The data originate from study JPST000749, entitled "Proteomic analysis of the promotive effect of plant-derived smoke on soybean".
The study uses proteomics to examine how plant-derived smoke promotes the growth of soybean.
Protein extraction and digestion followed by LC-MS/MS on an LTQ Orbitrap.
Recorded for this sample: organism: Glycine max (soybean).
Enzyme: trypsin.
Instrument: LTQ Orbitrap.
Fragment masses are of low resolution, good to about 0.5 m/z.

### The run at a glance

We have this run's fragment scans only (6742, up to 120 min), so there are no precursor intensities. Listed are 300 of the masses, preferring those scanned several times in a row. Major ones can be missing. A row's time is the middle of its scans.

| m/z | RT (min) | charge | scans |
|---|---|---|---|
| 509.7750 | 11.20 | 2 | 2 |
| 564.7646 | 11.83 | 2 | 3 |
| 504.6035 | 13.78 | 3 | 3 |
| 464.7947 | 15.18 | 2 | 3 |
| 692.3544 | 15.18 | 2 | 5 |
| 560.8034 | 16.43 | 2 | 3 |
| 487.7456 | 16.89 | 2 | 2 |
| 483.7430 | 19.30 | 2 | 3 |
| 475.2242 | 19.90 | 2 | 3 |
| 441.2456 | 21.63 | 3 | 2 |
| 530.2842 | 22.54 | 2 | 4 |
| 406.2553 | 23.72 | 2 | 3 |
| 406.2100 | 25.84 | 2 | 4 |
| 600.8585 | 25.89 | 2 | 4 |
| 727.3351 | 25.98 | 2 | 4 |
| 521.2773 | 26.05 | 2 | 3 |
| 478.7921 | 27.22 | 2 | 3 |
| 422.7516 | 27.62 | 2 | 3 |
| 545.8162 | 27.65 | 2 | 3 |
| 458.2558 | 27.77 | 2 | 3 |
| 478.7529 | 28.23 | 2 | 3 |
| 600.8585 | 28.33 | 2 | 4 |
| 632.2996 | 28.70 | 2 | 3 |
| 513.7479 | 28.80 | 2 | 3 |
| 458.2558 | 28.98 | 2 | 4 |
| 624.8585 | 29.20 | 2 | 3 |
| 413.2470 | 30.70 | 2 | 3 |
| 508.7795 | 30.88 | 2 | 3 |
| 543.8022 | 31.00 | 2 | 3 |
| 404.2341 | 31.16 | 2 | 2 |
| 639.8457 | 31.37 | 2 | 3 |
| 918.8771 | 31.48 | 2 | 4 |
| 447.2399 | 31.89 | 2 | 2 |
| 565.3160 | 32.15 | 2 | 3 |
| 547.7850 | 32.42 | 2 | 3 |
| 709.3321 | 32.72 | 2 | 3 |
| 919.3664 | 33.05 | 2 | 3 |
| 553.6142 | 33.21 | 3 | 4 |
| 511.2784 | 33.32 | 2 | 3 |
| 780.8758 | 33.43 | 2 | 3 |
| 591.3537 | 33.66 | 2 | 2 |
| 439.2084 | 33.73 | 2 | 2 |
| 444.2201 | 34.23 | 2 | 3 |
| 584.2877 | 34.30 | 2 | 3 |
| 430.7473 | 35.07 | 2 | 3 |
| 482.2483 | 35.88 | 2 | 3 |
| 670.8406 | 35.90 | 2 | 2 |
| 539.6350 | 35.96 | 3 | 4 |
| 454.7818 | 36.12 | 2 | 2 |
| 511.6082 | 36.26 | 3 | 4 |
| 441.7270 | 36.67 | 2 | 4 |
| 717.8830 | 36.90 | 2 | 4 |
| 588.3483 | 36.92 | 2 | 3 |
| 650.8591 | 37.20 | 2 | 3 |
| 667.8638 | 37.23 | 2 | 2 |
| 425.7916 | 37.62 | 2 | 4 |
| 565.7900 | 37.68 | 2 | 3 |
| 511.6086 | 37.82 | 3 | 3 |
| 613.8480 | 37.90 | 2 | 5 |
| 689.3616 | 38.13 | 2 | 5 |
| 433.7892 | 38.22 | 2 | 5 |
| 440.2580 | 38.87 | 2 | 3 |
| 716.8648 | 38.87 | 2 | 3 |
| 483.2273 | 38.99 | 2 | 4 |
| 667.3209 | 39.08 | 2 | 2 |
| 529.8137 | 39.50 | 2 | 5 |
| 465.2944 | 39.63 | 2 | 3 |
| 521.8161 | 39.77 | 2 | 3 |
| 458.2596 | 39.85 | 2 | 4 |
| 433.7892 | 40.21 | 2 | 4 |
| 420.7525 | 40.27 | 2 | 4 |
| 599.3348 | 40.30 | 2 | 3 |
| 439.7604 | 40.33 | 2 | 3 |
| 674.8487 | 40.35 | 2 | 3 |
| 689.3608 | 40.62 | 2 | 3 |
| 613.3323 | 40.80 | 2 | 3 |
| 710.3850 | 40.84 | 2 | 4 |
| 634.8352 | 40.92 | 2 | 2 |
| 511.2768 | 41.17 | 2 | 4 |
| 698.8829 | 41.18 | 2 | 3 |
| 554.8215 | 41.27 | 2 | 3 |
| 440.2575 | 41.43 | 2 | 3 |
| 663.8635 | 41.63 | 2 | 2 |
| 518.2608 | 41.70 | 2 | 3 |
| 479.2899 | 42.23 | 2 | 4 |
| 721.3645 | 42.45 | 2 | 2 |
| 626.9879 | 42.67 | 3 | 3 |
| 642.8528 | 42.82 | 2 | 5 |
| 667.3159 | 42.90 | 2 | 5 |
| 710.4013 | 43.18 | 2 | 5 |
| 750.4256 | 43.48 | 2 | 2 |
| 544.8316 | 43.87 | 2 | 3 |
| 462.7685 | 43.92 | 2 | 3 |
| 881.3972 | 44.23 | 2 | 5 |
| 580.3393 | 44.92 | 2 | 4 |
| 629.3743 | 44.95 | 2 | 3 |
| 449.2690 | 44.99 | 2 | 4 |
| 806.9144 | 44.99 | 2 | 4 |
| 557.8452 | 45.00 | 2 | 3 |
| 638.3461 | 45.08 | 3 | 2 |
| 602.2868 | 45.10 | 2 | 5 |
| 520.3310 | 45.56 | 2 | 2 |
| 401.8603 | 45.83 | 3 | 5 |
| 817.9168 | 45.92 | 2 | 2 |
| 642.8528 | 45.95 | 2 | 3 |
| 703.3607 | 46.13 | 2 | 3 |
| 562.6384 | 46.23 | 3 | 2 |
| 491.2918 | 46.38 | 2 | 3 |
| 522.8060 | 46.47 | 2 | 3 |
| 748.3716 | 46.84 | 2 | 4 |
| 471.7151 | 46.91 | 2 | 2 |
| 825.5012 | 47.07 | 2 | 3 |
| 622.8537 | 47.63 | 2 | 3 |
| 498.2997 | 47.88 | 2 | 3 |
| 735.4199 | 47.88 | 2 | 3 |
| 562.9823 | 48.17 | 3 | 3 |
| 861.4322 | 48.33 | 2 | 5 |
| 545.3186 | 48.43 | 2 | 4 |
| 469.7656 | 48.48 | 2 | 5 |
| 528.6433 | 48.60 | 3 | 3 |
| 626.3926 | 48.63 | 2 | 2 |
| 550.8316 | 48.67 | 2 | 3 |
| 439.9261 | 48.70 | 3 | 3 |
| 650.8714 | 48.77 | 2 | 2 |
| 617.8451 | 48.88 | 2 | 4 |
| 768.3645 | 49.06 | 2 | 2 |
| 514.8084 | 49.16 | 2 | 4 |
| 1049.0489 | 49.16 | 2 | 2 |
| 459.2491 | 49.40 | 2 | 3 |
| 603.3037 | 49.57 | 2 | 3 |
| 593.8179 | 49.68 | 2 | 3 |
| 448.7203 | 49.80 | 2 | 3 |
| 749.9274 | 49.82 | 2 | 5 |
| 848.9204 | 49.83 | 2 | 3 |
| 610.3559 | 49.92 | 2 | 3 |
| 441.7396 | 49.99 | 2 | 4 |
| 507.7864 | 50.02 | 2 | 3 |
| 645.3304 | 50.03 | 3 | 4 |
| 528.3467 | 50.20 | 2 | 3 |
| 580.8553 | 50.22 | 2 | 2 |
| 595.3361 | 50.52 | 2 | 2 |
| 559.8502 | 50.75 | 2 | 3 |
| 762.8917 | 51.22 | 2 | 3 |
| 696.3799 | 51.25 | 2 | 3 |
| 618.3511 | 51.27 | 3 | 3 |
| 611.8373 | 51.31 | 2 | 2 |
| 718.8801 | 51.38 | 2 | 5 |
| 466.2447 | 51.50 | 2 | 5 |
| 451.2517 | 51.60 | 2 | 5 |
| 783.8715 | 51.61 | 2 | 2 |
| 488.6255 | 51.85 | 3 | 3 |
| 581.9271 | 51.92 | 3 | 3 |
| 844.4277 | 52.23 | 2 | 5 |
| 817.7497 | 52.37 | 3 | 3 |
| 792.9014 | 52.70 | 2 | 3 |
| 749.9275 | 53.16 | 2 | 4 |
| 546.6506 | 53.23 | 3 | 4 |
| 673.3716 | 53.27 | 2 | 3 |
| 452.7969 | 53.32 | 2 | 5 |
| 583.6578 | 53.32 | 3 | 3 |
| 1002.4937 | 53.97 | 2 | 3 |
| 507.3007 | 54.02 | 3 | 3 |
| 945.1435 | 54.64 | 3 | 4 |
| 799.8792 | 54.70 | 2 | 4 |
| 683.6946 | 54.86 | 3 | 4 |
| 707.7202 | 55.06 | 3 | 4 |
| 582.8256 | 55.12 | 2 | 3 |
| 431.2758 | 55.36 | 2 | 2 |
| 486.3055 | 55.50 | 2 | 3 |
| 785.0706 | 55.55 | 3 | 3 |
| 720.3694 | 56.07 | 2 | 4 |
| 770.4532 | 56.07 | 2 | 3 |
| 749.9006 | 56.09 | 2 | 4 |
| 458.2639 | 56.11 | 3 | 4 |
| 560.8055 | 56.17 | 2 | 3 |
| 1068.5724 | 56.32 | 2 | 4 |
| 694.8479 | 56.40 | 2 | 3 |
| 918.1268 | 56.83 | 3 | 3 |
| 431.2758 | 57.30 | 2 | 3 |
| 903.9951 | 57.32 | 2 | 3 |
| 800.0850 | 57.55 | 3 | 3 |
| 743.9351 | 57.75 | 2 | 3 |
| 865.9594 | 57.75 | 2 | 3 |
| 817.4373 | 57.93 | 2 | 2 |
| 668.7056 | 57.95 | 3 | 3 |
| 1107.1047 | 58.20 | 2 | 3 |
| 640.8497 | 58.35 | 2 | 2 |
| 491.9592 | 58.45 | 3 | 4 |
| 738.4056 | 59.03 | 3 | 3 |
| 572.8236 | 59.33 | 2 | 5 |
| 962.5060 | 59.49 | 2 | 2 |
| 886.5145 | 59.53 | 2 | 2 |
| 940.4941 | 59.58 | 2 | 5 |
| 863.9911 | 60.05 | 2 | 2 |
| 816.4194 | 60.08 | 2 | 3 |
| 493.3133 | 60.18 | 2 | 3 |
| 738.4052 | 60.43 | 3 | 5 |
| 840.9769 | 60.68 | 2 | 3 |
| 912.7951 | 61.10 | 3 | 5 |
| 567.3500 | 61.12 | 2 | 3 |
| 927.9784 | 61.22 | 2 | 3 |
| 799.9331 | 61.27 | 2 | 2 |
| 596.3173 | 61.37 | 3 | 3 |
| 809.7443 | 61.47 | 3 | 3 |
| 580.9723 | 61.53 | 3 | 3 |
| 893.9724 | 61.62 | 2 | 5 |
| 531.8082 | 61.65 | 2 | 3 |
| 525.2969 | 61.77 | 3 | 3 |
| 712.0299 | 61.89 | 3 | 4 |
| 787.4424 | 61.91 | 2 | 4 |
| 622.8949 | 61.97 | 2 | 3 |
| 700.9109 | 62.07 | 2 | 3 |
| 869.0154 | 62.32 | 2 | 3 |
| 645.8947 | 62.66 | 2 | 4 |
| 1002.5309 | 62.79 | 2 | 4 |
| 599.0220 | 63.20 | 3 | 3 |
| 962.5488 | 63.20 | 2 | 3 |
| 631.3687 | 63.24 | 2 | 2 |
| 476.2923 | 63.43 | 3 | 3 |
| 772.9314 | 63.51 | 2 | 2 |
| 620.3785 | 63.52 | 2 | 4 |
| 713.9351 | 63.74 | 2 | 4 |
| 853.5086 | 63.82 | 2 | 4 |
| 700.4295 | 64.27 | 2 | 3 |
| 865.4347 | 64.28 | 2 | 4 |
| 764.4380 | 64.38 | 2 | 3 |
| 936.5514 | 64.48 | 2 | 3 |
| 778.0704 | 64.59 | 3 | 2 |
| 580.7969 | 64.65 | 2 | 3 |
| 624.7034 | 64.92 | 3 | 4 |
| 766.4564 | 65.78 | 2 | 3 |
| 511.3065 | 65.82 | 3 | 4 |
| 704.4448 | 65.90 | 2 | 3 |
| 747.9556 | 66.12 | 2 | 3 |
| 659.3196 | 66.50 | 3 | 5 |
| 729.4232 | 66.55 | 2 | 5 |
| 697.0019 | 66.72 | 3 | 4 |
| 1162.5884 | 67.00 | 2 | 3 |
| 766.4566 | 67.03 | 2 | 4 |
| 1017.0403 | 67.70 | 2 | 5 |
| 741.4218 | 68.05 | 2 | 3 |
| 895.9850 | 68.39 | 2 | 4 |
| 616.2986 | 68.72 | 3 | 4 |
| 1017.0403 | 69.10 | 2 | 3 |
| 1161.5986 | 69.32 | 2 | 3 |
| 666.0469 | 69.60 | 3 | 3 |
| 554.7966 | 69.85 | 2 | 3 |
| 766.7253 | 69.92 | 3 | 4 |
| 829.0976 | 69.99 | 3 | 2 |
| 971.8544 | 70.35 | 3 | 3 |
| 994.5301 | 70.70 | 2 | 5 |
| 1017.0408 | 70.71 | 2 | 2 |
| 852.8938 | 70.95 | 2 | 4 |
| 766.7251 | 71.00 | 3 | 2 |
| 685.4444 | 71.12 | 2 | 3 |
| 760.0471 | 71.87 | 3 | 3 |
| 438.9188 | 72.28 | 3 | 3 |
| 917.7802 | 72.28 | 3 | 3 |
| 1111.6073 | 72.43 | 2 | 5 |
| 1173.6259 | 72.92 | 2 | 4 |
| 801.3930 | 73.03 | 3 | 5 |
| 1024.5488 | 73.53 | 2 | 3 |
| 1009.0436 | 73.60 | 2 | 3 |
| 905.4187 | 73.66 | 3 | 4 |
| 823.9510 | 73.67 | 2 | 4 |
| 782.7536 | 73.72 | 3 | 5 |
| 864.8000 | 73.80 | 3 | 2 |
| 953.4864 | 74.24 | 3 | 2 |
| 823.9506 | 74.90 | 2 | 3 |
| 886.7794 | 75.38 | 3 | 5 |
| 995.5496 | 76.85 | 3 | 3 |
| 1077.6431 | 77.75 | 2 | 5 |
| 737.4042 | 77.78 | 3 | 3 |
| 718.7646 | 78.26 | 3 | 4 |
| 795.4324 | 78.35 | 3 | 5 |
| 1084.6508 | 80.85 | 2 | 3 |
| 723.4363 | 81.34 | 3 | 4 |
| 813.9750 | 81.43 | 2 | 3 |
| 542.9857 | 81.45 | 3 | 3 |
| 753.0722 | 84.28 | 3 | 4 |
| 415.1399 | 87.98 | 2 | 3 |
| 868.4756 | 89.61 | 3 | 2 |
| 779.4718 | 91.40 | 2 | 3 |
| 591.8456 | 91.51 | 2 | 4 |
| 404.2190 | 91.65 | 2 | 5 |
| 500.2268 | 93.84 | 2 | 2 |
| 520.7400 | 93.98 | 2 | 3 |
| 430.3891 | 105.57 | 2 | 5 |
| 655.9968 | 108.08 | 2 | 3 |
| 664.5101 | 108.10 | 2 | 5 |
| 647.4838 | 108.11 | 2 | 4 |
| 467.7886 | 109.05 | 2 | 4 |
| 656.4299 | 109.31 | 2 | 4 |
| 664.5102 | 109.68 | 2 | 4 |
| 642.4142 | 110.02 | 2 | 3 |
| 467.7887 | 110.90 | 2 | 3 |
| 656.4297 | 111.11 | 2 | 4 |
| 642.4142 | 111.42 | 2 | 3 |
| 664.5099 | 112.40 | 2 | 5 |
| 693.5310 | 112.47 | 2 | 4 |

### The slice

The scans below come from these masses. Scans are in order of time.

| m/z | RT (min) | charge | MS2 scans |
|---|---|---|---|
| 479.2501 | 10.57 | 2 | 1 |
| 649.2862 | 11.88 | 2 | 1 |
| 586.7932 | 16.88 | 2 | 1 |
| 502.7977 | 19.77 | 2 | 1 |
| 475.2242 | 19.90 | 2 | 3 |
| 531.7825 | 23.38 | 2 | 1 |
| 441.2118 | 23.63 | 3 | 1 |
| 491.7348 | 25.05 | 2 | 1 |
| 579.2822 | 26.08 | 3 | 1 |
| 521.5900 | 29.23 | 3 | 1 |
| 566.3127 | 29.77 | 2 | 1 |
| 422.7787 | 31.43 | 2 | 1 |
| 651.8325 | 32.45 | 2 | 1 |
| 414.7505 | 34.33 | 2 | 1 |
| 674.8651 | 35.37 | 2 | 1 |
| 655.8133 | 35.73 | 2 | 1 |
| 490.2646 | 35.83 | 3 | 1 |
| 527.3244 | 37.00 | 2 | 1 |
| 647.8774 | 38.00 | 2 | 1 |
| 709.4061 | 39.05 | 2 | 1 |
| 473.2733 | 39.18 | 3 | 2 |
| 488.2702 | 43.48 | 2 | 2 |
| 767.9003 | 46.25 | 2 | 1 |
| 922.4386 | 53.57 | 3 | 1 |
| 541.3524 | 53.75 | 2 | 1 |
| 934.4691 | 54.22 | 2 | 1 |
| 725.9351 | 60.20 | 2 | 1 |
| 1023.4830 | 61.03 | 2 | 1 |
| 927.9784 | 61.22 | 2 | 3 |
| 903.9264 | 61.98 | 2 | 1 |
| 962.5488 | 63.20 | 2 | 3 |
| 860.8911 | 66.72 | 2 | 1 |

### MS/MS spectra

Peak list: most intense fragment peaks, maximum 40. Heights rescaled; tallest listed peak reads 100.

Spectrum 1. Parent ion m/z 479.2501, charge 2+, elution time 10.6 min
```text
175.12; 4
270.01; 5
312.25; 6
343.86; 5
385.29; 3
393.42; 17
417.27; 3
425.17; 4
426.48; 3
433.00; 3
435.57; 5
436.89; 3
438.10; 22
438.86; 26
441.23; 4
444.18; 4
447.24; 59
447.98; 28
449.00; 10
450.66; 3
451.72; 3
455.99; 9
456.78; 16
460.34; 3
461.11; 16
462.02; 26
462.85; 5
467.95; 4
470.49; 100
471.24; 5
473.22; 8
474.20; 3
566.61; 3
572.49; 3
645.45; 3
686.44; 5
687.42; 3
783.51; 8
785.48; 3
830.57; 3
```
Fragment matches:
| m/z | ion |
|---|---|
| 175.12 | y(1)+ |
| 312.25 | y(2)+ |
| 425.17 | y(3)+ |
| 572.49 | y(4)+ |
| 686.44 | y(5)+ |
| 343.86 | y(5)++ |
| 785.48 | y(6)+ |
| 393.42 | y(6)++ |
| 783.51 | b(7)+ |
| 470.49 | precursor-H2O++ |
| 687.42 | y(5)+ isotope |
Peptide candidates:
#1 ATVNM[Oxidation]LHR: 99%

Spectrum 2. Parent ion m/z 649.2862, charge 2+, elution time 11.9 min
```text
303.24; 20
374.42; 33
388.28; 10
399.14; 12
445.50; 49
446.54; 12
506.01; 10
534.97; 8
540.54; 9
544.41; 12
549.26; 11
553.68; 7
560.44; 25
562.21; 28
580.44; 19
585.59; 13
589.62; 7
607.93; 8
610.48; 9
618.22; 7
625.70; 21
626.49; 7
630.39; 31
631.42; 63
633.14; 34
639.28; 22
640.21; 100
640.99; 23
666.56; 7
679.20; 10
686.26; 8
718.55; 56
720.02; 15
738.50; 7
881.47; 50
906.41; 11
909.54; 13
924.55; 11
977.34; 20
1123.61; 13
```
Fragment matches:
| m/z | ion |
|---|---|
| 303.24 | y(2)+ |
| 374.42 | y(3)+ |
| 445.50 | y(4)+ |
| 560.44 | y(5)+ |
| 718.55 | y(7)+ |
| 881.47 | y(8)+ |
| 506.01 | y(9)++ |
| 580.44 | b(5)+ |
| 738.50 | b(7)+ |
| 924.55 | b(9)+ |
| 1123.61 | b(11)+ |
| 540.54 | y(10)-H2O++ |
| 640.21 | precursor-H2O++ |
| 446.54 | y(4)+ isotope |
Peptide candidates:
#1 EASEYASDAAQR: 99%

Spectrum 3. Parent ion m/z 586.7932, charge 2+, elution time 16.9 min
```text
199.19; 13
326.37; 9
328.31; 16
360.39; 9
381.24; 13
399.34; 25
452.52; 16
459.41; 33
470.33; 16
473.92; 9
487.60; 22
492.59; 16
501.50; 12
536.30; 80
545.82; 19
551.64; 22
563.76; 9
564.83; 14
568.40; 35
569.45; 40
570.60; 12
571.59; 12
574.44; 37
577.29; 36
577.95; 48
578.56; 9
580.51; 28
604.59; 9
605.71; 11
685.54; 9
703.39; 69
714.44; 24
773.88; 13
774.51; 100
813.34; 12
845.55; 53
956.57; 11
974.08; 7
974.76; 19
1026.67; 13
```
Fragment matches:
| m/z | ion |
|---|---|
| 360.39 | y(3)+ |
| 459.41 | y(4)+ |
| 574.44 | y(5)+ |
| 703.39 | y(6)+ |
| 774.51 | y(7)+ |
| 845.55 | y(8)+ |
| 536.30 | y(10)++ |
| 199.19 | b(2)+ |
| 328.31 | b(3)+ |
| 399.34 | b(4)+ |
| 470.33 | b(5)+ |
| 714.44 | b(7)+ |
| 813.34 | b(8)+ |
| 1026.67 | b(10)+ |
| 956.57 | y(9)-H2O+ |
| 381.24 | b(4)-H2O+ |
| 577.95 | precursor-H2O++ |
Peptide candidates:
#1 TPEAAEDVNVK: 99%

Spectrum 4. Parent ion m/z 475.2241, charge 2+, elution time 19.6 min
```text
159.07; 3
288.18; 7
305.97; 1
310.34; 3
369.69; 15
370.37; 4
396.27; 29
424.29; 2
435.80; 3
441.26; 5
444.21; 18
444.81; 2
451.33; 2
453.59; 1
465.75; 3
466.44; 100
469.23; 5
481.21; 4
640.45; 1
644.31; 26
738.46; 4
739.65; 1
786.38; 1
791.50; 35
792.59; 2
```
Fragment matches:
| m/z | ion |
|---|---|
| 310.34 | y(2)+ |
| 424.29 | y(3)+ |
| 481.21 | y(4)+ |
| 644.31 | y(5)+ |
| 791.50 | y(6)+ |
| 396.27 | y(6)++ |
| 159.07 | b(2)+ |
| 469.23 | b(4)+ |
| 288.18 | b(3)-H2O+ |
| 786.38 | b(7)-NH3+ |
| 441.26 | a(4)+ |
| 466.44 | precursor-H2O++ |
| 792.59 | y(6)+ isotope |
Peptide candidates:
#1 GTFYGNYK: 99%

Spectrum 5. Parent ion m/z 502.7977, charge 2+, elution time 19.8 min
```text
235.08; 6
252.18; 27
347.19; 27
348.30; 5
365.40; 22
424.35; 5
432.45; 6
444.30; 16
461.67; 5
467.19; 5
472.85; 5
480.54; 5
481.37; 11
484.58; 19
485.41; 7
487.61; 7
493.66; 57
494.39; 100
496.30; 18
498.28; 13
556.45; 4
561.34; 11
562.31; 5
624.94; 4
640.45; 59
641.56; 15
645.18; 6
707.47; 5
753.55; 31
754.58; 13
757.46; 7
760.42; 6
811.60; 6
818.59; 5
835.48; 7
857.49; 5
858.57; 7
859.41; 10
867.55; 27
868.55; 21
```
Fragment matches:
| m/z | ion |
|---|---|
| 444.30 | y(4)+ |
| 640.45 | y(6)+ |
| 753.55 | y(7)+ |
| 867.55 | y(8)+ |
| 252.18 | b(2)+ |
| 365.40 | b(3)+ |
| 561.34 | b(5)+ |
| 757.46 | b(7)+ |
| 858.57 | b(8)+ |
| 235.08 | b(2)-NH3+ |
| 347.19 | b(3)-H2O+ or y(3)+ |
| 493.66 | precursor-H2O++ |
| 562.31 | b(5)+ isotope |
| 641.56 | y(6)+ isotope |
| 754.58 | y(7)+ isotope |
Peptide candidates:
#1 HNIPVPVTK: 99%

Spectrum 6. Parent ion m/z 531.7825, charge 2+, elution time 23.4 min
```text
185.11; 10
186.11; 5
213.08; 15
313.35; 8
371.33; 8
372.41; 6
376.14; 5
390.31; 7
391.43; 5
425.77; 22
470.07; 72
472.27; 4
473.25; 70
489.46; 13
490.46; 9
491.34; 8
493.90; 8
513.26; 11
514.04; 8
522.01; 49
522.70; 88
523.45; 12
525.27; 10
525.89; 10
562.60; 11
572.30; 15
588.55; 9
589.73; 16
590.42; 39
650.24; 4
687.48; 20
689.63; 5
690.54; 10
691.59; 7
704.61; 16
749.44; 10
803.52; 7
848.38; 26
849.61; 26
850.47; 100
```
Fragment matches:
| m/z | ion |
|---|---|
| 473.25 | y(4)+ |
| 572.30 | y(5)+ |
| 850.47 | y(7)+ |
| 425.77 | y(7)++ |
| 213.08 | b(2)+ |
| 590.42 | b(5)+ |
| 185.11 | a(2)+ |
| 687.48 | y(6)+ or b(6)+ |
| 522.70 | precursor-H2O++ |
Peptide candidates:
#1 VLYDVPNSR: 99%

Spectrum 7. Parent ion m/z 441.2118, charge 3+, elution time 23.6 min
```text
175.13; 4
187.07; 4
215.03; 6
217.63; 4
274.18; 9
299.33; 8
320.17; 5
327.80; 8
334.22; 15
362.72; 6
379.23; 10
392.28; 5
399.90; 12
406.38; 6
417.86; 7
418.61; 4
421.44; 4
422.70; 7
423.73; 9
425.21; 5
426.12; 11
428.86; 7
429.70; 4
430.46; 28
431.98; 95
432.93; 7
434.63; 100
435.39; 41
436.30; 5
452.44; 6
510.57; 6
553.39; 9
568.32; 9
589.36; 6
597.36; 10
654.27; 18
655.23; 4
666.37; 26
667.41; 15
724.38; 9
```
Fragment matches:
| m/z | ion |
|---|---|
| 175.13 | y(1)+ |
| 274.18 | y(2)+ |
| 217.63 | y(3)++ |
| 597.36 | y(4)+ |
| 299.33 | y(4)++ |
| 654.27 | y(5)+ |
| 327.80 | y(5)++ |
| 392.28 | y(6)++ |
| 334.22 | b(6)++ |
| 724.38 | b(7)+ |
| 362.72 | b(7)++ |
| 655.23 | y(5)+ isotope |
Peptide candidates:
#1 VLHGMEGYC[Carbamidomethyl]VR isolated at M+1: 99%

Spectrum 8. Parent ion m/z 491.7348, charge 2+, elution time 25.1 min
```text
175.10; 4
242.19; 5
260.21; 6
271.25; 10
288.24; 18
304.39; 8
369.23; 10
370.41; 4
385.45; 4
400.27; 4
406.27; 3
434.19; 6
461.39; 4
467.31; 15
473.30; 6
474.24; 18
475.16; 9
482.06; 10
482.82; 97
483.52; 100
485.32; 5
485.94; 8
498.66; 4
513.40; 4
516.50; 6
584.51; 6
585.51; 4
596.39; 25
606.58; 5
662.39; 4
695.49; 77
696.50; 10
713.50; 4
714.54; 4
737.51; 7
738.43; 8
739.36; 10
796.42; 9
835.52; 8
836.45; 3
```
Fragment matches:
| m/z | ion |
|---|---|
| 175.10 | y(1)+ |
| 304.39 | y(2)+ |
| 467.31 | y(3)+ |
| 596.39 | y(4)+ |
| 695.49 | y(5)+ |
| 796.42 | y(6)+ |
| 288.24 | b(2)+ |
| 271.25 | b(2)-NH3+ |
| 369.23 | b(3)-H2O+ |
| 260.21 | a(2)+ |
| 482.82 | precursor-H2O++ |
| 696.50 | y(5)+ isotope |
Peptide candidates:
#1 WTVEYER: 99%

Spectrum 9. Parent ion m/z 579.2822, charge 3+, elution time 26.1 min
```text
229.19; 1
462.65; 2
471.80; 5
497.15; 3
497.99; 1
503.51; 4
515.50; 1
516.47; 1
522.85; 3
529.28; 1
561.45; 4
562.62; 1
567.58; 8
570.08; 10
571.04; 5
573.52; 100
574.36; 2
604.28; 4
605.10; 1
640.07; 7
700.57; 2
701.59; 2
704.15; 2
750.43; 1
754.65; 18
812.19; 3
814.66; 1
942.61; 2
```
Fragment matches:
| m/z | ion |
|---|---|
| 522.85 | y(9)++ |
| 604.28 | y(10)++ |
| 640.07 | y(11)++ |
| 754.65 | y(13)++ |
| 503.51 | y(13)+++ |
| 812.19 | y(14)++ |
| 573.52 | precursor-H2O+++ |
Peptide candidates:
#1 LDTQAYGDHTC[Carbamidomethyl]IITK: 90%

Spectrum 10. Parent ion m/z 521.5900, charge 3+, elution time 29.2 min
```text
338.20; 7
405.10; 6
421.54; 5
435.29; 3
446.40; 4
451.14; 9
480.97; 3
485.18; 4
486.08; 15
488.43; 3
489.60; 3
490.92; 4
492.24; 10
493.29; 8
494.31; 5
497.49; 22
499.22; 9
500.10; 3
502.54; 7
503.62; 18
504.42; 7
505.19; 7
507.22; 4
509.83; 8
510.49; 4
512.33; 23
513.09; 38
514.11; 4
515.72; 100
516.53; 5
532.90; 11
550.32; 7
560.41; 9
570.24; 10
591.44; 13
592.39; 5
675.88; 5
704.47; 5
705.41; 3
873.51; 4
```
Fragment matches:
| m/z | ion |
|---|---|
| 446.40 | y(4)+ |
| 560.41 | y(5)+ |
| 497.49 | y(9)++ |
| 532.90 | y(10)++ |
| 499.22 | b(5)+ |
| 570.24 | b(6)+ |
| 515.72 | precursor-H2O+++ |
| 500.10 | b(5)+ isotope |
Peptide candidates:
#1 AADQIAGQTFNDVGR: 90%

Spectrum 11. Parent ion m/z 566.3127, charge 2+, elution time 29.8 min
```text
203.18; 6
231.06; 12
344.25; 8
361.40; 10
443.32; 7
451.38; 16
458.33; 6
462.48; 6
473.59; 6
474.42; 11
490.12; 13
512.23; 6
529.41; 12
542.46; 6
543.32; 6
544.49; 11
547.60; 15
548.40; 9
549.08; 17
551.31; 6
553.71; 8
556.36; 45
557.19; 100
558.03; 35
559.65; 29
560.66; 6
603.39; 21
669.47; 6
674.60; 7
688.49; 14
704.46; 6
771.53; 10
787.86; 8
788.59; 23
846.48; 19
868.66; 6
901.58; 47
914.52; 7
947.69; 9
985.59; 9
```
Fragment matches:
| m/z | ion |
|---|---|
| 490.12 | y(5)+ |
| 603.39 | y(6)+ |
| 674.60 | y(7)+ |
| 788.59 | y(8)+ |
| 901.58 | y(9)+ |
| 451.38 | y(9)++ |
| 231.06 | b(2)+ |
| 344.25 | b(3)+ |
| 458.33 | b(4)+ |
| 529.41 | b(5)+ |
| 914.52 | b(9)+ |
| 985.59 | b(10)+ |
| 771.53 | y(8)-NH3+ |
| 512.23 | b(5)-NH3+ |
| 203.18 | a(2)+ |
| 557.19 | precursor-H2O++ |
Peptide candidates:
#1 MVINALNSAAK: 99%

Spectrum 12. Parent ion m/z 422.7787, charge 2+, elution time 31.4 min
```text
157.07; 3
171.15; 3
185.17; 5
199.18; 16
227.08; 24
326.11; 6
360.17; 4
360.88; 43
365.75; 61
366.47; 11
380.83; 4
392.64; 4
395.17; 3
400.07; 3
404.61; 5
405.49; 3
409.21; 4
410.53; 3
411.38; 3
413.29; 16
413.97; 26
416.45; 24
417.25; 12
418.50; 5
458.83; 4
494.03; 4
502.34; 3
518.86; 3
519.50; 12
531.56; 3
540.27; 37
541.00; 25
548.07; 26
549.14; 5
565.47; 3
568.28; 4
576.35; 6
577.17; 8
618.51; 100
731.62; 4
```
Fragment matches:
| m/z | ion |
|---|---|
| 519.50 | y(5)+ |
| 618.51 | y(6)+ |
| 731.62 | y(7)+ |
| 366.47 | y(7)++ |
| 227.08 | b(2)+ |
| 326.11 | b(3)+ |
| 540.27 | b(5)+ |
| 502.34 | y(5)-NH3+ |
| 409.21 | b(4)-H2O+ |
| 199.18 | a(2)+ |
| 413.97 | precursor-H2O++ |
Peptide candidates:
#1 LLVTITGK: 75%
#2 LLVTVTAK: 20%

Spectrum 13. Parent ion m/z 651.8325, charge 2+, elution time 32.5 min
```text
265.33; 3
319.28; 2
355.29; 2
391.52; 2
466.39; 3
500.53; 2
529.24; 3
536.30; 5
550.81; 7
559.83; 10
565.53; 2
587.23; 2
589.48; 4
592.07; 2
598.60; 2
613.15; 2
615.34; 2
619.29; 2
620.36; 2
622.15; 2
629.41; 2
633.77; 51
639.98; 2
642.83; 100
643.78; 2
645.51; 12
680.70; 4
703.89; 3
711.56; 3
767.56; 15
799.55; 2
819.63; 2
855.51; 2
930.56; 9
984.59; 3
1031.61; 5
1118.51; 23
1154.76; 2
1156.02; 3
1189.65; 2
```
Fragment matches:
| m/z | ion |
|---|---|
| 319.28 | y(3)+ |
| 466.39 | y(4)+ |
| 565.53 | y(5)+ |
| 767.56 | y(7)+ |
| 930.56 | y(8)+ |
| 1031.61 | y(9)+ |
| 1118.51 | y(10)+ |
| 559.83 | y(10)++ |
| 1189.65 | y(11)+ |
| 536.30 | b(5)+ |
| 984.59 | b(9)+ |
| 355.29 | b(4)-H2O+ |
| 819.63 | b(8)-H2O+ |
| 642.83 | precursor-H2O++ |
Peptide candidates:
#1 IASTYSDVFTAK: 99%

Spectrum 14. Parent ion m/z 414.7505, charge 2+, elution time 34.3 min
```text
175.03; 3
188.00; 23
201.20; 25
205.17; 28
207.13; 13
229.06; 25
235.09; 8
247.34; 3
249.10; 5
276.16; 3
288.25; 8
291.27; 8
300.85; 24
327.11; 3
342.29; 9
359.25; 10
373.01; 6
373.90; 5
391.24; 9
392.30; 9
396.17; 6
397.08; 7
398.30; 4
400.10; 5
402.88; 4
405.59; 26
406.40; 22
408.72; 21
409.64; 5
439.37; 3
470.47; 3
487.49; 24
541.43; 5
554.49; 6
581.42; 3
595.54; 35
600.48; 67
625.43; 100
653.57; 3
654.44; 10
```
Fragment matches:
| m/z | ion |
|---|---|
| 175.03 | y(1)+ |
| 288.25 | y(2)+ |
| 359.25 | y(3)+ |
| 487.49 | y(4)+ |
| 600.48 | y(5)+ |
| 300.85 | y(5)++ |
| 229.06 | b(2)+ |
| 342.29 | b(3)+ |
| 541.43 | b(5)+ |
| 654.44 | b(6)+ |
| 201.20 | a(2)+ |
Peptide candidates:
#1 DIIQALR: 70%

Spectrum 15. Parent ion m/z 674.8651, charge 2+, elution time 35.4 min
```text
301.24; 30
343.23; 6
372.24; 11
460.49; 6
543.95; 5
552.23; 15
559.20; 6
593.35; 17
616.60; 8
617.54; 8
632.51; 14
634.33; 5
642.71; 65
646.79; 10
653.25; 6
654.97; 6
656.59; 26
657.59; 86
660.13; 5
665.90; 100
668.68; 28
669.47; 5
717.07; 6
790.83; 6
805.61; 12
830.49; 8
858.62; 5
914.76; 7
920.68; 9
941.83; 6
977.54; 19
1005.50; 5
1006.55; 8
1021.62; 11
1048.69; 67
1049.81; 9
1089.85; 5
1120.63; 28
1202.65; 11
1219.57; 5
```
Fragment matches:
| m/z | ion |
|---|---|
| 559.20 | y(5)+ |
| 830.49 | y(8)+ |
| 977.54 | y(9)+ |
| 1048.69 | y(10)+ |
| 593.35 | y(11)++ |
| 301.24 | b(2)+ |
| 372.24 | b(3)+ |
| 632.51 | b(5)+ |
| 460.49 | b(8)++ |
| 1089.85 | b(10)+ |
| 1202.65 | b(11)+ |
| 665.90 | precursor-H2O++ |
| 1049.81 | y(10)+ isotope |
Peptide candidates:
#1 YHAFLASEAVIK: 99%

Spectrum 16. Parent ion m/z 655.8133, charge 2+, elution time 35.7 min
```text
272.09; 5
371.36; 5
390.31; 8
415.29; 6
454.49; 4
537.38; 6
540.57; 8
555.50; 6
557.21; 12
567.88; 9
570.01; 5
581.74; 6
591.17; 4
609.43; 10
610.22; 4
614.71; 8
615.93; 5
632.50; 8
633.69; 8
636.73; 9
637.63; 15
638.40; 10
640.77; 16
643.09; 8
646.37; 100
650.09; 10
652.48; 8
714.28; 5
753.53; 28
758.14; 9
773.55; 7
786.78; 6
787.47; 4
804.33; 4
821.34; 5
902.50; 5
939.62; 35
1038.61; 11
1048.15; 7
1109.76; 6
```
Fragment matches:
| m/z | ion |
|---|---|
| 390.31 | y(3)+ |
| 537.38 | y(4)+ |
| 652.48 | y(5)+ |
| 753.53 | y(6)+ |
| 939.62 | y(7)+ |
| 1038.61 | y(8)+ |
| 1109.76 | y(9)+ |
| 555.50 | y(9)++ |
| 272.09 | b(3)+ |
| 371.36 | b(4)+ |
| 557.21 | b(5)+ |
| 773.55 | b(7)+ |
| 902.50 | b(8)-H2O+ |
| 646.37 | precursor-H2O++ |
Peptide candidates:
#1 AEAVWTDFSQR isolated at M+1: 99%

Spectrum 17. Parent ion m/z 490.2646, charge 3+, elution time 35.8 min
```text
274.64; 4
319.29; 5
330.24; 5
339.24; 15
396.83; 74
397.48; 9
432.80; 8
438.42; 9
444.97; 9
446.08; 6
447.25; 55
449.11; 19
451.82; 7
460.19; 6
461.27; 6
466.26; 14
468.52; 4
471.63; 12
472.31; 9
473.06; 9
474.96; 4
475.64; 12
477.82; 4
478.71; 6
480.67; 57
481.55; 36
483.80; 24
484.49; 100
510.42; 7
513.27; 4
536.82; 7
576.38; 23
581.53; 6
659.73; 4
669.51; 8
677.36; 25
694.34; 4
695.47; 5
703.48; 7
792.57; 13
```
Fragment matches:
| m/z | ion |
|---|---|
| 510.42 | y(4)+ |
| 581.53 | y(5)+ |
| 695.47 | y(6)+ |
| 792.57 | y(7)+ |
| 396.83 | y(7)++ |
| 447.25 | y(8)++ |
| 576.38 | b(5)+ |
| 444.97 | b(8)++ |
| 480.67 | b(9)++ |
| 536.82 | b(10)++ |
| 438.42 | y(8)-H2O++ |
| 339.24 | b(6)++ or y(6)-H2O++ |
| 677.36 | b(6)+ or y(12)++ |
| 484.49 | precursor-H2O+++ |
Peptide candidates:
#1 DPHLITPNALSYK: 99%

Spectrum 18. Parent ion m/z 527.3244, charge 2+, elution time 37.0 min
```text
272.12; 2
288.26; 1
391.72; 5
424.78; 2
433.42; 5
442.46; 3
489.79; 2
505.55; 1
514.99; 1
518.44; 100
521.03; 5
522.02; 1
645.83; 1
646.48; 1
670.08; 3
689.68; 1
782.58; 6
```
Fragment matches:
| m/z | ion |
|---|---|
| 288.26 | y(2)+ |
| 782.58 | y(7)+ |
| 391.72 | y(7)++ |
| 442.46 | y(8)++ |
| 433.42 | y(8)-H2O++ |
| 518.44 | precursor-H2O++ |
Peptide candidates:
#1 IGTPVALNLR: 90%

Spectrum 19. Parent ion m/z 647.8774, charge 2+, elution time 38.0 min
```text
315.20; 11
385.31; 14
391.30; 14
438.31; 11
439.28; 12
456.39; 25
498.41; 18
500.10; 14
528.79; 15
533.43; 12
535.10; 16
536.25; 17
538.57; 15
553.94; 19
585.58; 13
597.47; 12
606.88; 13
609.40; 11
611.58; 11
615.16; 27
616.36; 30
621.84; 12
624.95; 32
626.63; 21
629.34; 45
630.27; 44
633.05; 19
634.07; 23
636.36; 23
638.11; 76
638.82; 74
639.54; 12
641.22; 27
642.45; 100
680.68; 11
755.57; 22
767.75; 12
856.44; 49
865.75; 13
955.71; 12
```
Fragment matches:
| m/z | ion |
|---|---|
| 456.39 | y(4)+ |
| 585.58 | y(5)+ |
| 642.45 | y(6)+ |
| 755.57 | y(7)+ |
| 856.44 | y(8)+ |
| 955.71 | y(9)+ |
| 535.10 | y(10)++ |
| 438.31 | y(4)-H2O+ |
| 439.28 | b(4)+ or y(4)-NH3+ |
| 638.82 | precursor-H2O++ |
Peptide candidates:
#1 LLLVTLGEHGSR: 99%

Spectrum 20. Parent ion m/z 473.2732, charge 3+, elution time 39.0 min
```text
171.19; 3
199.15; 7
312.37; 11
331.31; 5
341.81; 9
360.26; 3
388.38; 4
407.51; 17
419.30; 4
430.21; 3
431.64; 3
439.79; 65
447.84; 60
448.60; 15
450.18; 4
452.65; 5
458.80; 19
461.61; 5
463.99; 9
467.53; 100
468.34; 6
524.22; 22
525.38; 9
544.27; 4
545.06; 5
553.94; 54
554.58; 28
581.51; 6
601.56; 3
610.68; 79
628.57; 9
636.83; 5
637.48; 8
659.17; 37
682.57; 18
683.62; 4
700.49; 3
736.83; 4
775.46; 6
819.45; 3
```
Fragment matches:
| m/z | ion |
|---|---|
| 331.31 | y(3)+ |
| 581.51 | y(5)+ |
| 682.57 | y(6)+ |
| 341.81 | y(6)++ |
| 447.84 | y(8)++ |
| 553.94 | y(10)++ |
| 610.68 | y(11)++ |
| 407.51 | y(11)+++ |
| 659.17 | y(12)++ |
| 439.79 | y(12)+++ |
| 199.15 | b(2)+ |
| 312.37 | b(3)+ |
| 524.22 | b(5)+ |
| 637.48 | b(6)+ |
| 419.30 | b(8)++ |
| 171.19 | a(2)+ |
| 467.53 | precursor-H2O+++ |
| 525.38 | b(5)+ isotope |
| 683.62 | y(6)+ isotope |
Peptide candidates:
#1 TPLPDLVTIHSPK: 99%

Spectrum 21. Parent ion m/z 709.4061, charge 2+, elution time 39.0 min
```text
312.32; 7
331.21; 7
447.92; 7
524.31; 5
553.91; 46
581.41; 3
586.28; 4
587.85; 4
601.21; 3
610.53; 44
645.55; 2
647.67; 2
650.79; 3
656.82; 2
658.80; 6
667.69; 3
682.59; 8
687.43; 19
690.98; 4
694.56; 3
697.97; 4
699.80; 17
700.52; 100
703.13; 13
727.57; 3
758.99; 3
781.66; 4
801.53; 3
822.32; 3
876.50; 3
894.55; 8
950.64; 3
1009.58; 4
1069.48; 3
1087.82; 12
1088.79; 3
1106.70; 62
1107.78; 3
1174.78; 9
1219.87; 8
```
Same neutral mass as scan 20, in a different charge state and at about the same time. Recurring here: scan 20's b(3)+, b(5)+, y(3)+, y(5)+, y(6)+, y(8)++, y(10)++ and y(11)++.
Fragment matches:
| m/z | ion |
|---|---|
| 331.21 | y(3)+ |
| 581.41 | y(5)+ |
| 682.59 | y(6)+ |
| 781.66 | y(7)+ |
| 894.55 | y(8)+ |
| 447.92 | y(8)++ |
| 1009.58 | y(9)+ |
| 1106.70 | y(10)+ |
| 553.91 | y(10)++ |
| 1219.87 | y(11)+ |
| 610.53 | y(11)++ |
| 312.32 | b(3)+ |
| 524.31 | b(5)+ |
| 950.64 | b(9)+ |
| 1087.82 | b(10)+ |
| 1174.78 | b(11)+ |
| 876.50 | y(8)-H2O+ |
| 700.52 | precursor-H2O++ |
| 1107.78 | y(10)+ isotope |
Peptide candidates:
#1 TPLPDLVTIHSPK: 99%

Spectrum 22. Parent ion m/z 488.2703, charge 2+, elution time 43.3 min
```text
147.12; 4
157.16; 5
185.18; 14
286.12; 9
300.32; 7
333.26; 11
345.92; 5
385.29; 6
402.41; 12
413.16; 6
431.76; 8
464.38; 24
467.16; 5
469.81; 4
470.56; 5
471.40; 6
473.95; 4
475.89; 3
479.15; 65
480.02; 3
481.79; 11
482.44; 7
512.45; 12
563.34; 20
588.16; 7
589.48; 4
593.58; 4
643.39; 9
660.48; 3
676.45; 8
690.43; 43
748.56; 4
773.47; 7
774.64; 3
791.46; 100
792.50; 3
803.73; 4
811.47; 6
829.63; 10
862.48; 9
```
Fragment matches:
| m/z | ion |
|---|---|
| 147.12 | y(1)+ |
| 333.26 | y(2)+ |
| 464.38 | y(3)+ |
| 563.34 | y(4)+ |
| 676.45 | y(5)+ |
| 791.46 | y(6)+ |
| 862.48 | y(7)+ |
| 431.76 | y(7)++ |
| 185.18 | b(2)+ |
| 300.32 | b(3)+ |
| 413.16 | b(4)+ |
| 512.45 | b(5)+ |
| 643.39 | b(6)+ |
| 829.63 | b(7)+ |
| 773.47 | y(6)-H2O+ |
| 811.47 | b(7)-H2O+ |
| 157.16 | a(2)+ |
| 385.29 | a(4)+ |
| 479.15 | precursor-H2O++ |
| 774.64 | y(6)-H2O+ isotope |
| 792.50 | y(6)+ isotope |
Peptide candidates:
#1 LADLVMWK: 99%

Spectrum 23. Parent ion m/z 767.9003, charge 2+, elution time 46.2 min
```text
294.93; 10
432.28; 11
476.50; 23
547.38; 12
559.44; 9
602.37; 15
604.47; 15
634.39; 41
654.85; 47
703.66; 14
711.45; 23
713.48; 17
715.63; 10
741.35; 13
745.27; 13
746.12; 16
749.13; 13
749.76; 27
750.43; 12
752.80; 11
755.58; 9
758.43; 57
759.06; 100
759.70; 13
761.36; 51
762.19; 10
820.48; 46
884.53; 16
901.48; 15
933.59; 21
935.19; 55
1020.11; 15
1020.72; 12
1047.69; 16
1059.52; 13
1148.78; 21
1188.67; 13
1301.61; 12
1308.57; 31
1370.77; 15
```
Fragment matches:
| m/z | ion |
|---|---|
| 476.50 | y(4)+ |
| 547.38 | y(5)+ |
| 634.39 | y(6)+ |
| 820.48 | y(7)+ |
| 933.59 | y(8)+ |
| 1047.69 | y(9)+ |
| 1148.78 | y(10)+ |
| 1308.57 | y(11)+ |
| 654.85 | y(11)++ |
| 711.45 | y(12)++ |
| 602.37 | b(5)+ |
| 715.63 | b(6)+ |
| 901.48 | b(7)+ |
| 1059.52 | b(9)+ |
| 1188.67 | b(10)+ |
| 1301.61 | b(11)+ |
| 884.53 | b(7)-NH3+ |
| 1370.77 | b(12)-H2O+ |
| 759.06 | precursor-H2O++ |
Peptide candidates:
#1 ILC[Carbamidomethyl]TNLWSAELSK: 50%
#2 IIC[Carbamidomethyl]TNLWSAELSK: 50%

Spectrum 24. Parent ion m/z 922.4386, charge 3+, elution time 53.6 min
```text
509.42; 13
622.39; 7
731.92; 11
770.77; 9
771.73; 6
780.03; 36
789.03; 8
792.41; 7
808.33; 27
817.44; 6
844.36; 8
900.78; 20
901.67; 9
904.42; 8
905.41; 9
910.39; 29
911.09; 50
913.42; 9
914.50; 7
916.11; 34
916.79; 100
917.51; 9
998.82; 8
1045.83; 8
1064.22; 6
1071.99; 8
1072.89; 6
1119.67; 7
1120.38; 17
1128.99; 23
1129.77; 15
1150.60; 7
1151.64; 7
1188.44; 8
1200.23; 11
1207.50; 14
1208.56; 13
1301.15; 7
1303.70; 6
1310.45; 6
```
Fragment matches:
| m/z | ion |
|---|---|
| 509.42 | y(4)+ |
| 622.39 | y(5)+ |
| 1188.44 | y(10)+ |
| 1303.70 | y(11)+ |
| 780.03 | y(14)++ |
| 808.33 | y(15)++ |
| 900.78 | y(17)++ |
| 1045.83 | y(20)++ |
| 1150.60 | b(12)+ |
| 1207.50 | b(13)+ |
| 1128.99 | b(23)++ |
| 1310.45 | b(26)++ |
| 1200.23 | b(24)-H2O++ |
| 1301.15 | b(26)-H2O++ |
| 1208.56 | b(13)+ isotope |
Peptide candidates:
#1 HTGPGILSMANAGPGTN[Deamidated]GSQFFIC[Carbamidomethyl]TTK: 90%
#2 HTGPGILSMANAGPGTNGSQ[Deamidated]FFIC[Carbamidomethyl]TTK: 10%

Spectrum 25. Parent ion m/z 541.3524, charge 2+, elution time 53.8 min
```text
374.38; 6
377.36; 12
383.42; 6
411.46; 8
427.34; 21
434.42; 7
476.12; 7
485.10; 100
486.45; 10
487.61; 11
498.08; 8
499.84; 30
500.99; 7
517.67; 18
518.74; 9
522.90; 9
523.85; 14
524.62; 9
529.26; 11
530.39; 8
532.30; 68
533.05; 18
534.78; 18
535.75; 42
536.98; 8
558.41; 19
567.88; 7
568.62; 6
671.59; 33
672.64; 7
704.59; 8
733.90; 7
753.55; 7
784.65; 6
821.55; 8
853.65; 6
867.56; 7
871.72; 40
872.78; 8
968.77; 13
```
Fragment matches:
| m/z | ion |
|---|---|
| 374.38 | y(3)+ |
| 487.61 | y(4)+ |
| 558.41 | y(5)+ |
| 671.59 | y(6)+ |
| 784.65 | y(7)+ |
| 871.72 | y(8)+ |
| 968.77 | y(9)+ |
| 485.10 | y(9)++ |
| 411.46 | b(4)+ |
| 821.55 | b(8)+ |
| 853.65 | y(8)-H2O+ |
| 383.42 | a(4)+ |
| 532.30 | precursor-H2O++ |
| 672.64 | y(6)+ isotope |
| 872.78 | y(8)+ isotope |
Peptide candidates:
#1 IPSIIALINK: 99%

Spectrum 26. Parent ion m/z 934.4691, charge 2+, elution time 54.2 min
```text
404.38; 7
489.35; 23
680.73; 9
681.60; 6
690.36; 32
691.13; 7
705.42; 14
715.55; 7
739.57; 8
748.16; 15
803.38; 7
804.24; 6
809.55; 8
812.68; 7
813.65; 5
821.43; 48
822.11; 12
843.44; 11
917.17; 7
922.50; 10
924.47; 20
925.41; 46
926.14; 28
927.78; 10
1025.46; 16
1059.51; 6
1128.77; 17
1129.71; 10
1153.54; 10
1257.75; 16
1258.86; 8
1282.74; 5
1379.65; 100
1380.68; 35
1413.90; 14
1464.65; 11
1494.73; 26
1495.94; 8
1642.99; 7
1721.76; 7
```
Fragment matches:
| m/z | ion |
|---|---|
| 404.38 | y(4)+ |
| 809.55 | y(7)+ |
| 924.47 | y(8)+ |
| 1025.46 | y(9)+ |
| 1153.54 | y(10)+ |
| 1282.74 | y(11)+ |
| 1379.65 | y(12)+ |
| 690.36 | y(12)++ |
| 1494.73 | y(13)+ |
| 748.16 | y(13)++ |
| 821.43 | y(14)++ |
| 489.35 | b(4)+ |
| 715.55 | b(6)+ |
| 843.44 | b(7)+ |
| 1059.51 | b(9)+ |
| 1464.65 | b(12)+ |
| 1721.76 | b(15)+ |
| 925.41 | precursor-H2O++ |
| 1380.68 | y(12)+ isotope |
Peptide candidates:
#1 LLFDPEQTDEYIGSLK: 99%

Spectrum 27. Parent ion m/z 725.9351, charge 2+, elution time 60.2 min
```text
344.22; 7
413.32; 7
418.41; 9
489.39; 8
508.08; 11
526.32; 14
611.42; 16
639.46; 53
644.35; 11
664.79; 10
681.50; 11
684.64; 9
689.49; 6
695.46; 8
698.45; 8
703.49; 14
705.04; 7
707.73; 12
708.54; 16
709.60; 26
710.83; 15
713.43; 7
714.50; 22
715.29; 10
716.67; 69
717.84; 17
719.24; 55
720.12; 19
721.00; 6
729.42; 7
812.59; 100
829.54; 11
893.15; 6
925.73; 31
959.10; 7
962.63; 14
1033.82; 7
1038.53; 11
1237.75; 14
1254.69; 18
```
Fragment matches:
| m/z | ion |
|---|---|
| 418.41 | y(4)+ |
| 489.39 | y(5)+ |
| 812.59 | y(8)+ |
| 925.73 | y(9)+ |
| 1038.53 | y(10)+ |
| 1254.69 | y(12)+ |
| 413.32 | b(4)+ |
| 526.32 | b(5)+ |
| 639.46 | b(6)+ |
| 962.63 | b(9)+ |
| 1033.82 | b(10)+ |
| 698.45 | y(7)-NH3+ |
| 1237.75 | y(12)-NH3+ |
| 611.42 | a(6)+ |
| 708.54 | a(7)+ |
| 716.67 | precursor-H2O++ |
Peptide candidates:
#1 PVTDLLPLIASGVR: 99%

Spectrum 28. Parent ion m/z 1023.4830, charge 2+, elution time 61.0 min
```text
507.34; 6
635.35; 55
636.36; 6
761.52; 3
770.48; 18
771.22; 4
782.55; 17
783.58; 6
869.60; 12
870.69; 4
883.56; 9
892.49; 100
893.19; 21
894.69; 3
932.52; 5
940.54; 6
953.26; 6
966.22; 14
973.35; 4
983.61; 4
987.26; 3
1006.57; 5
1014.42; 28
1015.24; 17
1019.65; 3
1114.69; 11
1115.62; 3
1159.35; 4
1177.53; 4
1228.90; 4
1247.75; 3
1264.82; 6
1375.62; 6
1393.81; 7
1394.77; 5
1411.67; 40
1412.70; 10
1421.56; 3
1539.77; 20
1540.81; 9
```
Fragment matches:
| m/z | ion |
|---|---|
| 635.35 | y(5)+ |
| 782.55 | y(6)+ |
| 869.60 | y(7)+ |
| 940.54 | y(8)+ |
| 1114.69 | y(10)+ |
| 1539.77 | y(14)+ |
| 770.48 | y(14)++ |
| 892.49 | y(16)++ |
| 966.22 | y(17)++ |
| 507.34 | b(4)+ |
| 932.52 | b(8)+ |
| 1019.65 | b(9)+ |
| 1177.53 | b(11)+ |
| 1264.82 | b(12)+ |
| 1411.67 | b(13)+ |
| 761.52 | y(14)-H2O++ |
| 883.56 | y(16)-H2O++ |
| 1247.75 | b(12)-NH3+ |
| 1393.81 | b(13)-H2O+ |
| 1014.42 | precursor-H2O++ |
| 636.36 | y(5)+ isotope |
| 783.58 | y(6)+ isotope |
| 870.69 | y(7)+ isotope |
| 1115.62 | y(10)+ isotope |
| 1412.70 | b(13)+ isotope |
| 1540.81 | y(14)+ isotope |
Peptide candidates:
#1 DFPFPNTLSSASFPEFSR: 99%

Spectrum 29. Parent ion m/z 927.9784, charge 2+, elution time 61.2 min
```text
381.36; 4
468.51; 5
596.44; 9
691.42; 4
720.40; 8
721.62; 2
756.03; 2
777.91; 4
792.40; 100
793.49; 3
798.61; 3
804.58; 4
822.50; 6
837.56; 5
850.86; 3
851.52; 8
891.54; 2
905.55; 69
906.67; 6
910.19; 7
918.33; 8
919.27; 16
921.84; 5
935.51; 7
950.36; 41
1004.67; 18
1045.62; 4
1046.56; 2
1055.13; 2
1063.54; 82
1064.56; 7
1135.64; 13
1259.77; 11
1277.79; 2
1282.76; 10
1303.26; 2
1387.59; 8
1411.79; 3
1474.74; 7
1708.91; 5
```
Fragment matches:
| m/z | ion |
|---|---|
| 381.36 | y(3)+ |
| 468.51 | y(4)+ |
| 596.44 | y(6)+ |
| 792.40 | y(8)+ |
| 905.55 | y(9)+ |
| 1004.67 | y(10)+ |
| 1135.64 | y(11)+ |
| 1282.76 | y(12)+ |
| 1411.79 | y(13)+ |
| 720.40 | b(6)+ |
| 851.52 | b(7)+ |
| 950.36 | b(8)+ |
| 1063.54 | b(9)+ |
| 1259.77 | b(11)+ |
| 1387.59 | b(13)+ |
| 1474.74 | b(14)+ |
| 1708.91 | b(16)+ |
| 1045.62 | b(9)-H2O+ |
| 919.27 | precursor-H2O++ |
| 793.49 | y(8)+ isotope |
| 906.67 | y(9)+ isotope |
| 1064.56 | b(9)+ isotope |
Peptide candidates:
#1 LAMQEFMVLPVGASSFK: 99%

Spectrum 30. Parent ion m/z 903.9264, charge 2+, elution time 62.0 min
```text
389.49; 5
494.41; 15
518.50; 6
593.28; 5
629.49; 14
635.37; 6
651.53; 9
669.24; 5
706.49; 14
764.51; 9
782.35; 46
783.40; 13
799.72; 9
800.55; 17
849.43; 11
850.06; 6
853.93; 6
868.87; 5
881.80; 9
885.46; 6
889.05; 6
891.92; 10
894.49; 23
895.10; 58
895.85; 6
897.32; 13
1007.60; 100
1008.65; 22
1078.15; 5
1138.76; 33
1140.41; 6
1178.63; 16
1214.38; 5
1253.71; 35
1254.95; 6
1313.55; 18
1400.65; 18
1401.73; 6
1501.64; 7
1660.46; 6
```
Fragment matches:
| m/z | ion |
|---|---|
| 494.41 | y(4)+ |
| 593.28 | y(5)+ |
| 706.49 | y(6)+ |
| 1007.60 | y(9)+ |
| 1138.76 | y(10)+ |
| 1253.71 | y(11)+ |
| 669.24 | b(6)+ |
| 800.55 | b(7)+ |
| 897.32 | b(8)+ |
| 1214.38 | b(11)+ |
| 1313.55 | b(12)+ |
| 651.53 | b(6)-H2O+ |
| 782.35 | b(7)-H2O+ |
| 1400.65 | y(12)+ or b(13)+ |
| 895.10 | precursor-H2O++ |
| 783.40 | b(7)-H2O+ isotope |
| 1008.65 | y(9)+ isotope |
Peptide candidates:
#1 FSATFDMPGFLVSEMK: 99%

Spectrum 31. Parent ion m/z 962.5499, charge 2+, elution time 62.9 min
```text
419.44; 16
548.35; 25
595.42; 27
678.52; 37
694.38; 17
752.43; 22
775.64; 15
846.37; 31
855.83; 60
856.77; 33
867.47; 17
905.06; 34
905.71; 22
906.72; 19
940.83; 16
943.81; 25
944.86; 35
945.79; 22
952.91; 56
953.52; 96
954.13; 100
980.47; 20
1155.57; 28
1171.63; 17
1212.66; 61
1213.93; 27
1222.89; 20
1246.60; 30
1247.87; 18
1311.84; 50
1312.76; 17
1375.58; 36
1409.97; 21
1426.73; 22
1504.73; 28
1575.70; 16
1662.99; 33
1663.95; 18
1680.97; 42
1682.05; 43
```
Fragment matches:
| m/z | ion |
|---|---|
| 678.52 | y(6)+ |
| 1155.57 | y(10)+ |
| 1212.66 | y(11)+ |
| 1311.84 | y(12)+ |
| 1426.73 | y(13)+ |
| 855.83 | y(16)++ |
| 1246.60 | b(12)+ |
| 1409.97 | b(13)+ |
| 1680.97 | b(16)+ |
| 595.42 | b(6)-H2O+ |
| 694.38 | b(7)-H2O+ |
| 752.43 | b(8)-NH3+ |
| 1662.99 | b(16)-H2O+ |
| 953.52 | precursor-H2O++ |
| 1312.76 | y(12)+ isotope |
| 1682.05 | b(16)+ isotope |
Peptide candidates:
#1 TLGLLDVGHNLIYGTLPK: 99%

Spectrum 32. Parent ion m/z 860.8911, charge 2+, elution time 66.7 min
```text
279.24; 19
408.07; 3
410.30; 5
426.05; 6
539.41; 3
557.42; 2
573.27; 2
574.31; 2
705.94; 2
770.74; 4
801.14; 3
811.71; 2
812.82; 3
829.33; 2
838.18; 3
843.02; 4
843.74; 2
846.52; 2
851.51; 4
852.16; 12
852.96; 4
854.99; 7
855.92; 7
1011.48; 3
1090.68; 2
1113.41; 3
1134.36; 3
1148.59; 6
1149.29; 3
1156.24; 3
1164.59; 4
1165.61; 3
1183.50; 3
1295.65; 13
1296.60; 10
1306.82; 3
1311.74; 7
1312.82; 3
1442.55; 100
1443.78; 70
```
Fragment matches:
| m/z | ion |
|---|---|
| 279.24 | y(2)+ |
| 410.30 | y(3)+ |
| 557.42 | y(4)+ |
| 1164.59 | b(9)+ |
| 1311.74 | b(10)+ |
| 1442.55 | b(11)+ |
| 539.41 | y(4)-H2O+ |
| 1295.65 | y(10)-H2O+ |
| 852.16 | precursor-H2O++ |
| 1165.61 | b(9)+ isotope |
| 1296.60 | y(10)-H2O+ isotope |
| 1312.82 | b(10)+ isotope |
Peptide candidates:
#1 LFM[Oxidation]LDYHDIFMPY: 55%
#2 LFMLDYHDIFM[Oxidation]PY: 20%

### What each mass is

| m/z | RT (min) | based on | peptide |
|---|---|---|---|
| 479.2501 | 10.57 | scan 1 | ATVNM[Oxidation]LHR |
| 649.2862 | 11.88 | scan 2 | EASEYASDAAQR |
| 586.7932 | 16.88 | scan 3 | TPEAAEDVNVK |
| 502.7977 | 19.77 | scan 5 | HNIPVPVTK |
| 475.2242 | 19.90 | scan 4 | GTFYGNYK |
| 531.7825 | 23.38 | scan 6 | VLYDVPNSR |
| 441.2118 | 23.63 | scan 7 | VLHGMEGYC[Carbamidomethyl]VR isolated at M+1 |
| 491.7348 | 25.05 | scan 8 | WTVEYER |
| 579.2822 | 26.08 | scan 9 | LDTQAYGDHTC[Carbamidomethyl]IITK |
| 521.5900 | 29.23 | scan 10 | AADQIAGQTFNDVGR |
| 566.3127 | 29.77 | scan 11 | MVINALNSAAK |
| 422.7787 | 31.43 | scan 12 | LLVTITGK (uncertain) |
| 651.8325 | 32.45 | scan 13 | IASTYSDVFTAK |
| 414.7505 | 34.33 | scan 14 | DIIQALR (uncertain) |
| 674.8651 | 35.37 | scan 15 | YHAFLASEAVIK |
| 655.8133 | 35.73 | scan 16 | AEAVWTDFSQR isolated at M+1 |
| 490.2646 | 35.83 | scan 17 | DPHLITPNALSYK |
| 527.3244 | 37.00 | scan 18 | IGTPVALNLR |
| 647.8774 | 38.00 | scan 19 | LLLVTLGEHGSR |
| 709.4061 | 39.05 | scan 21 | TPLPDLVTIHSPK |
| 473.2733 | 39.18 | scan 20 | TPLPDLVTIHSPK |
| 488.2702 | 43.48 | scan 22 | LADLVMWK |
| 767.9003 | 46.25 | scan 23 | ILC[Carbamidomethyl]TNLWSAELSK (I or L uncertain) |
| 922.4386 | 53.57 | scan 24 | HTGPGILSMANAGPGTN[Deamidated]GSQFFIC[Carbamidomethyl]TTK (site uncertain) |
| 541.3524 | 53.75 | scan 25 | IPSIIALINK |
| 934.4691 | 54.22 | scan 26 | LLFDPEQTDEYIGSLK |
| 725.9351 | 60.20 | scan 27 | PVTDLLPLIASGVR |
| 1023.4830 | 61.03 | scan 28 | DFPFPNTLSSASFPEFSR |
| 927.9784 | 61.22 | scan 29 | LAMQEFMVLPVGASSFK |
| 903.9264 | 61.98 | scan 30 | FSATFDMPGFLVSEMK |
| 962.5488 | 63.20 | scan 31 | TLGLLDVGHNLIYGTLPK |
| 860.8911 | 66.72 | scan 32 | LFM[Oxidation]LDYHDIFMPY (uncertain) |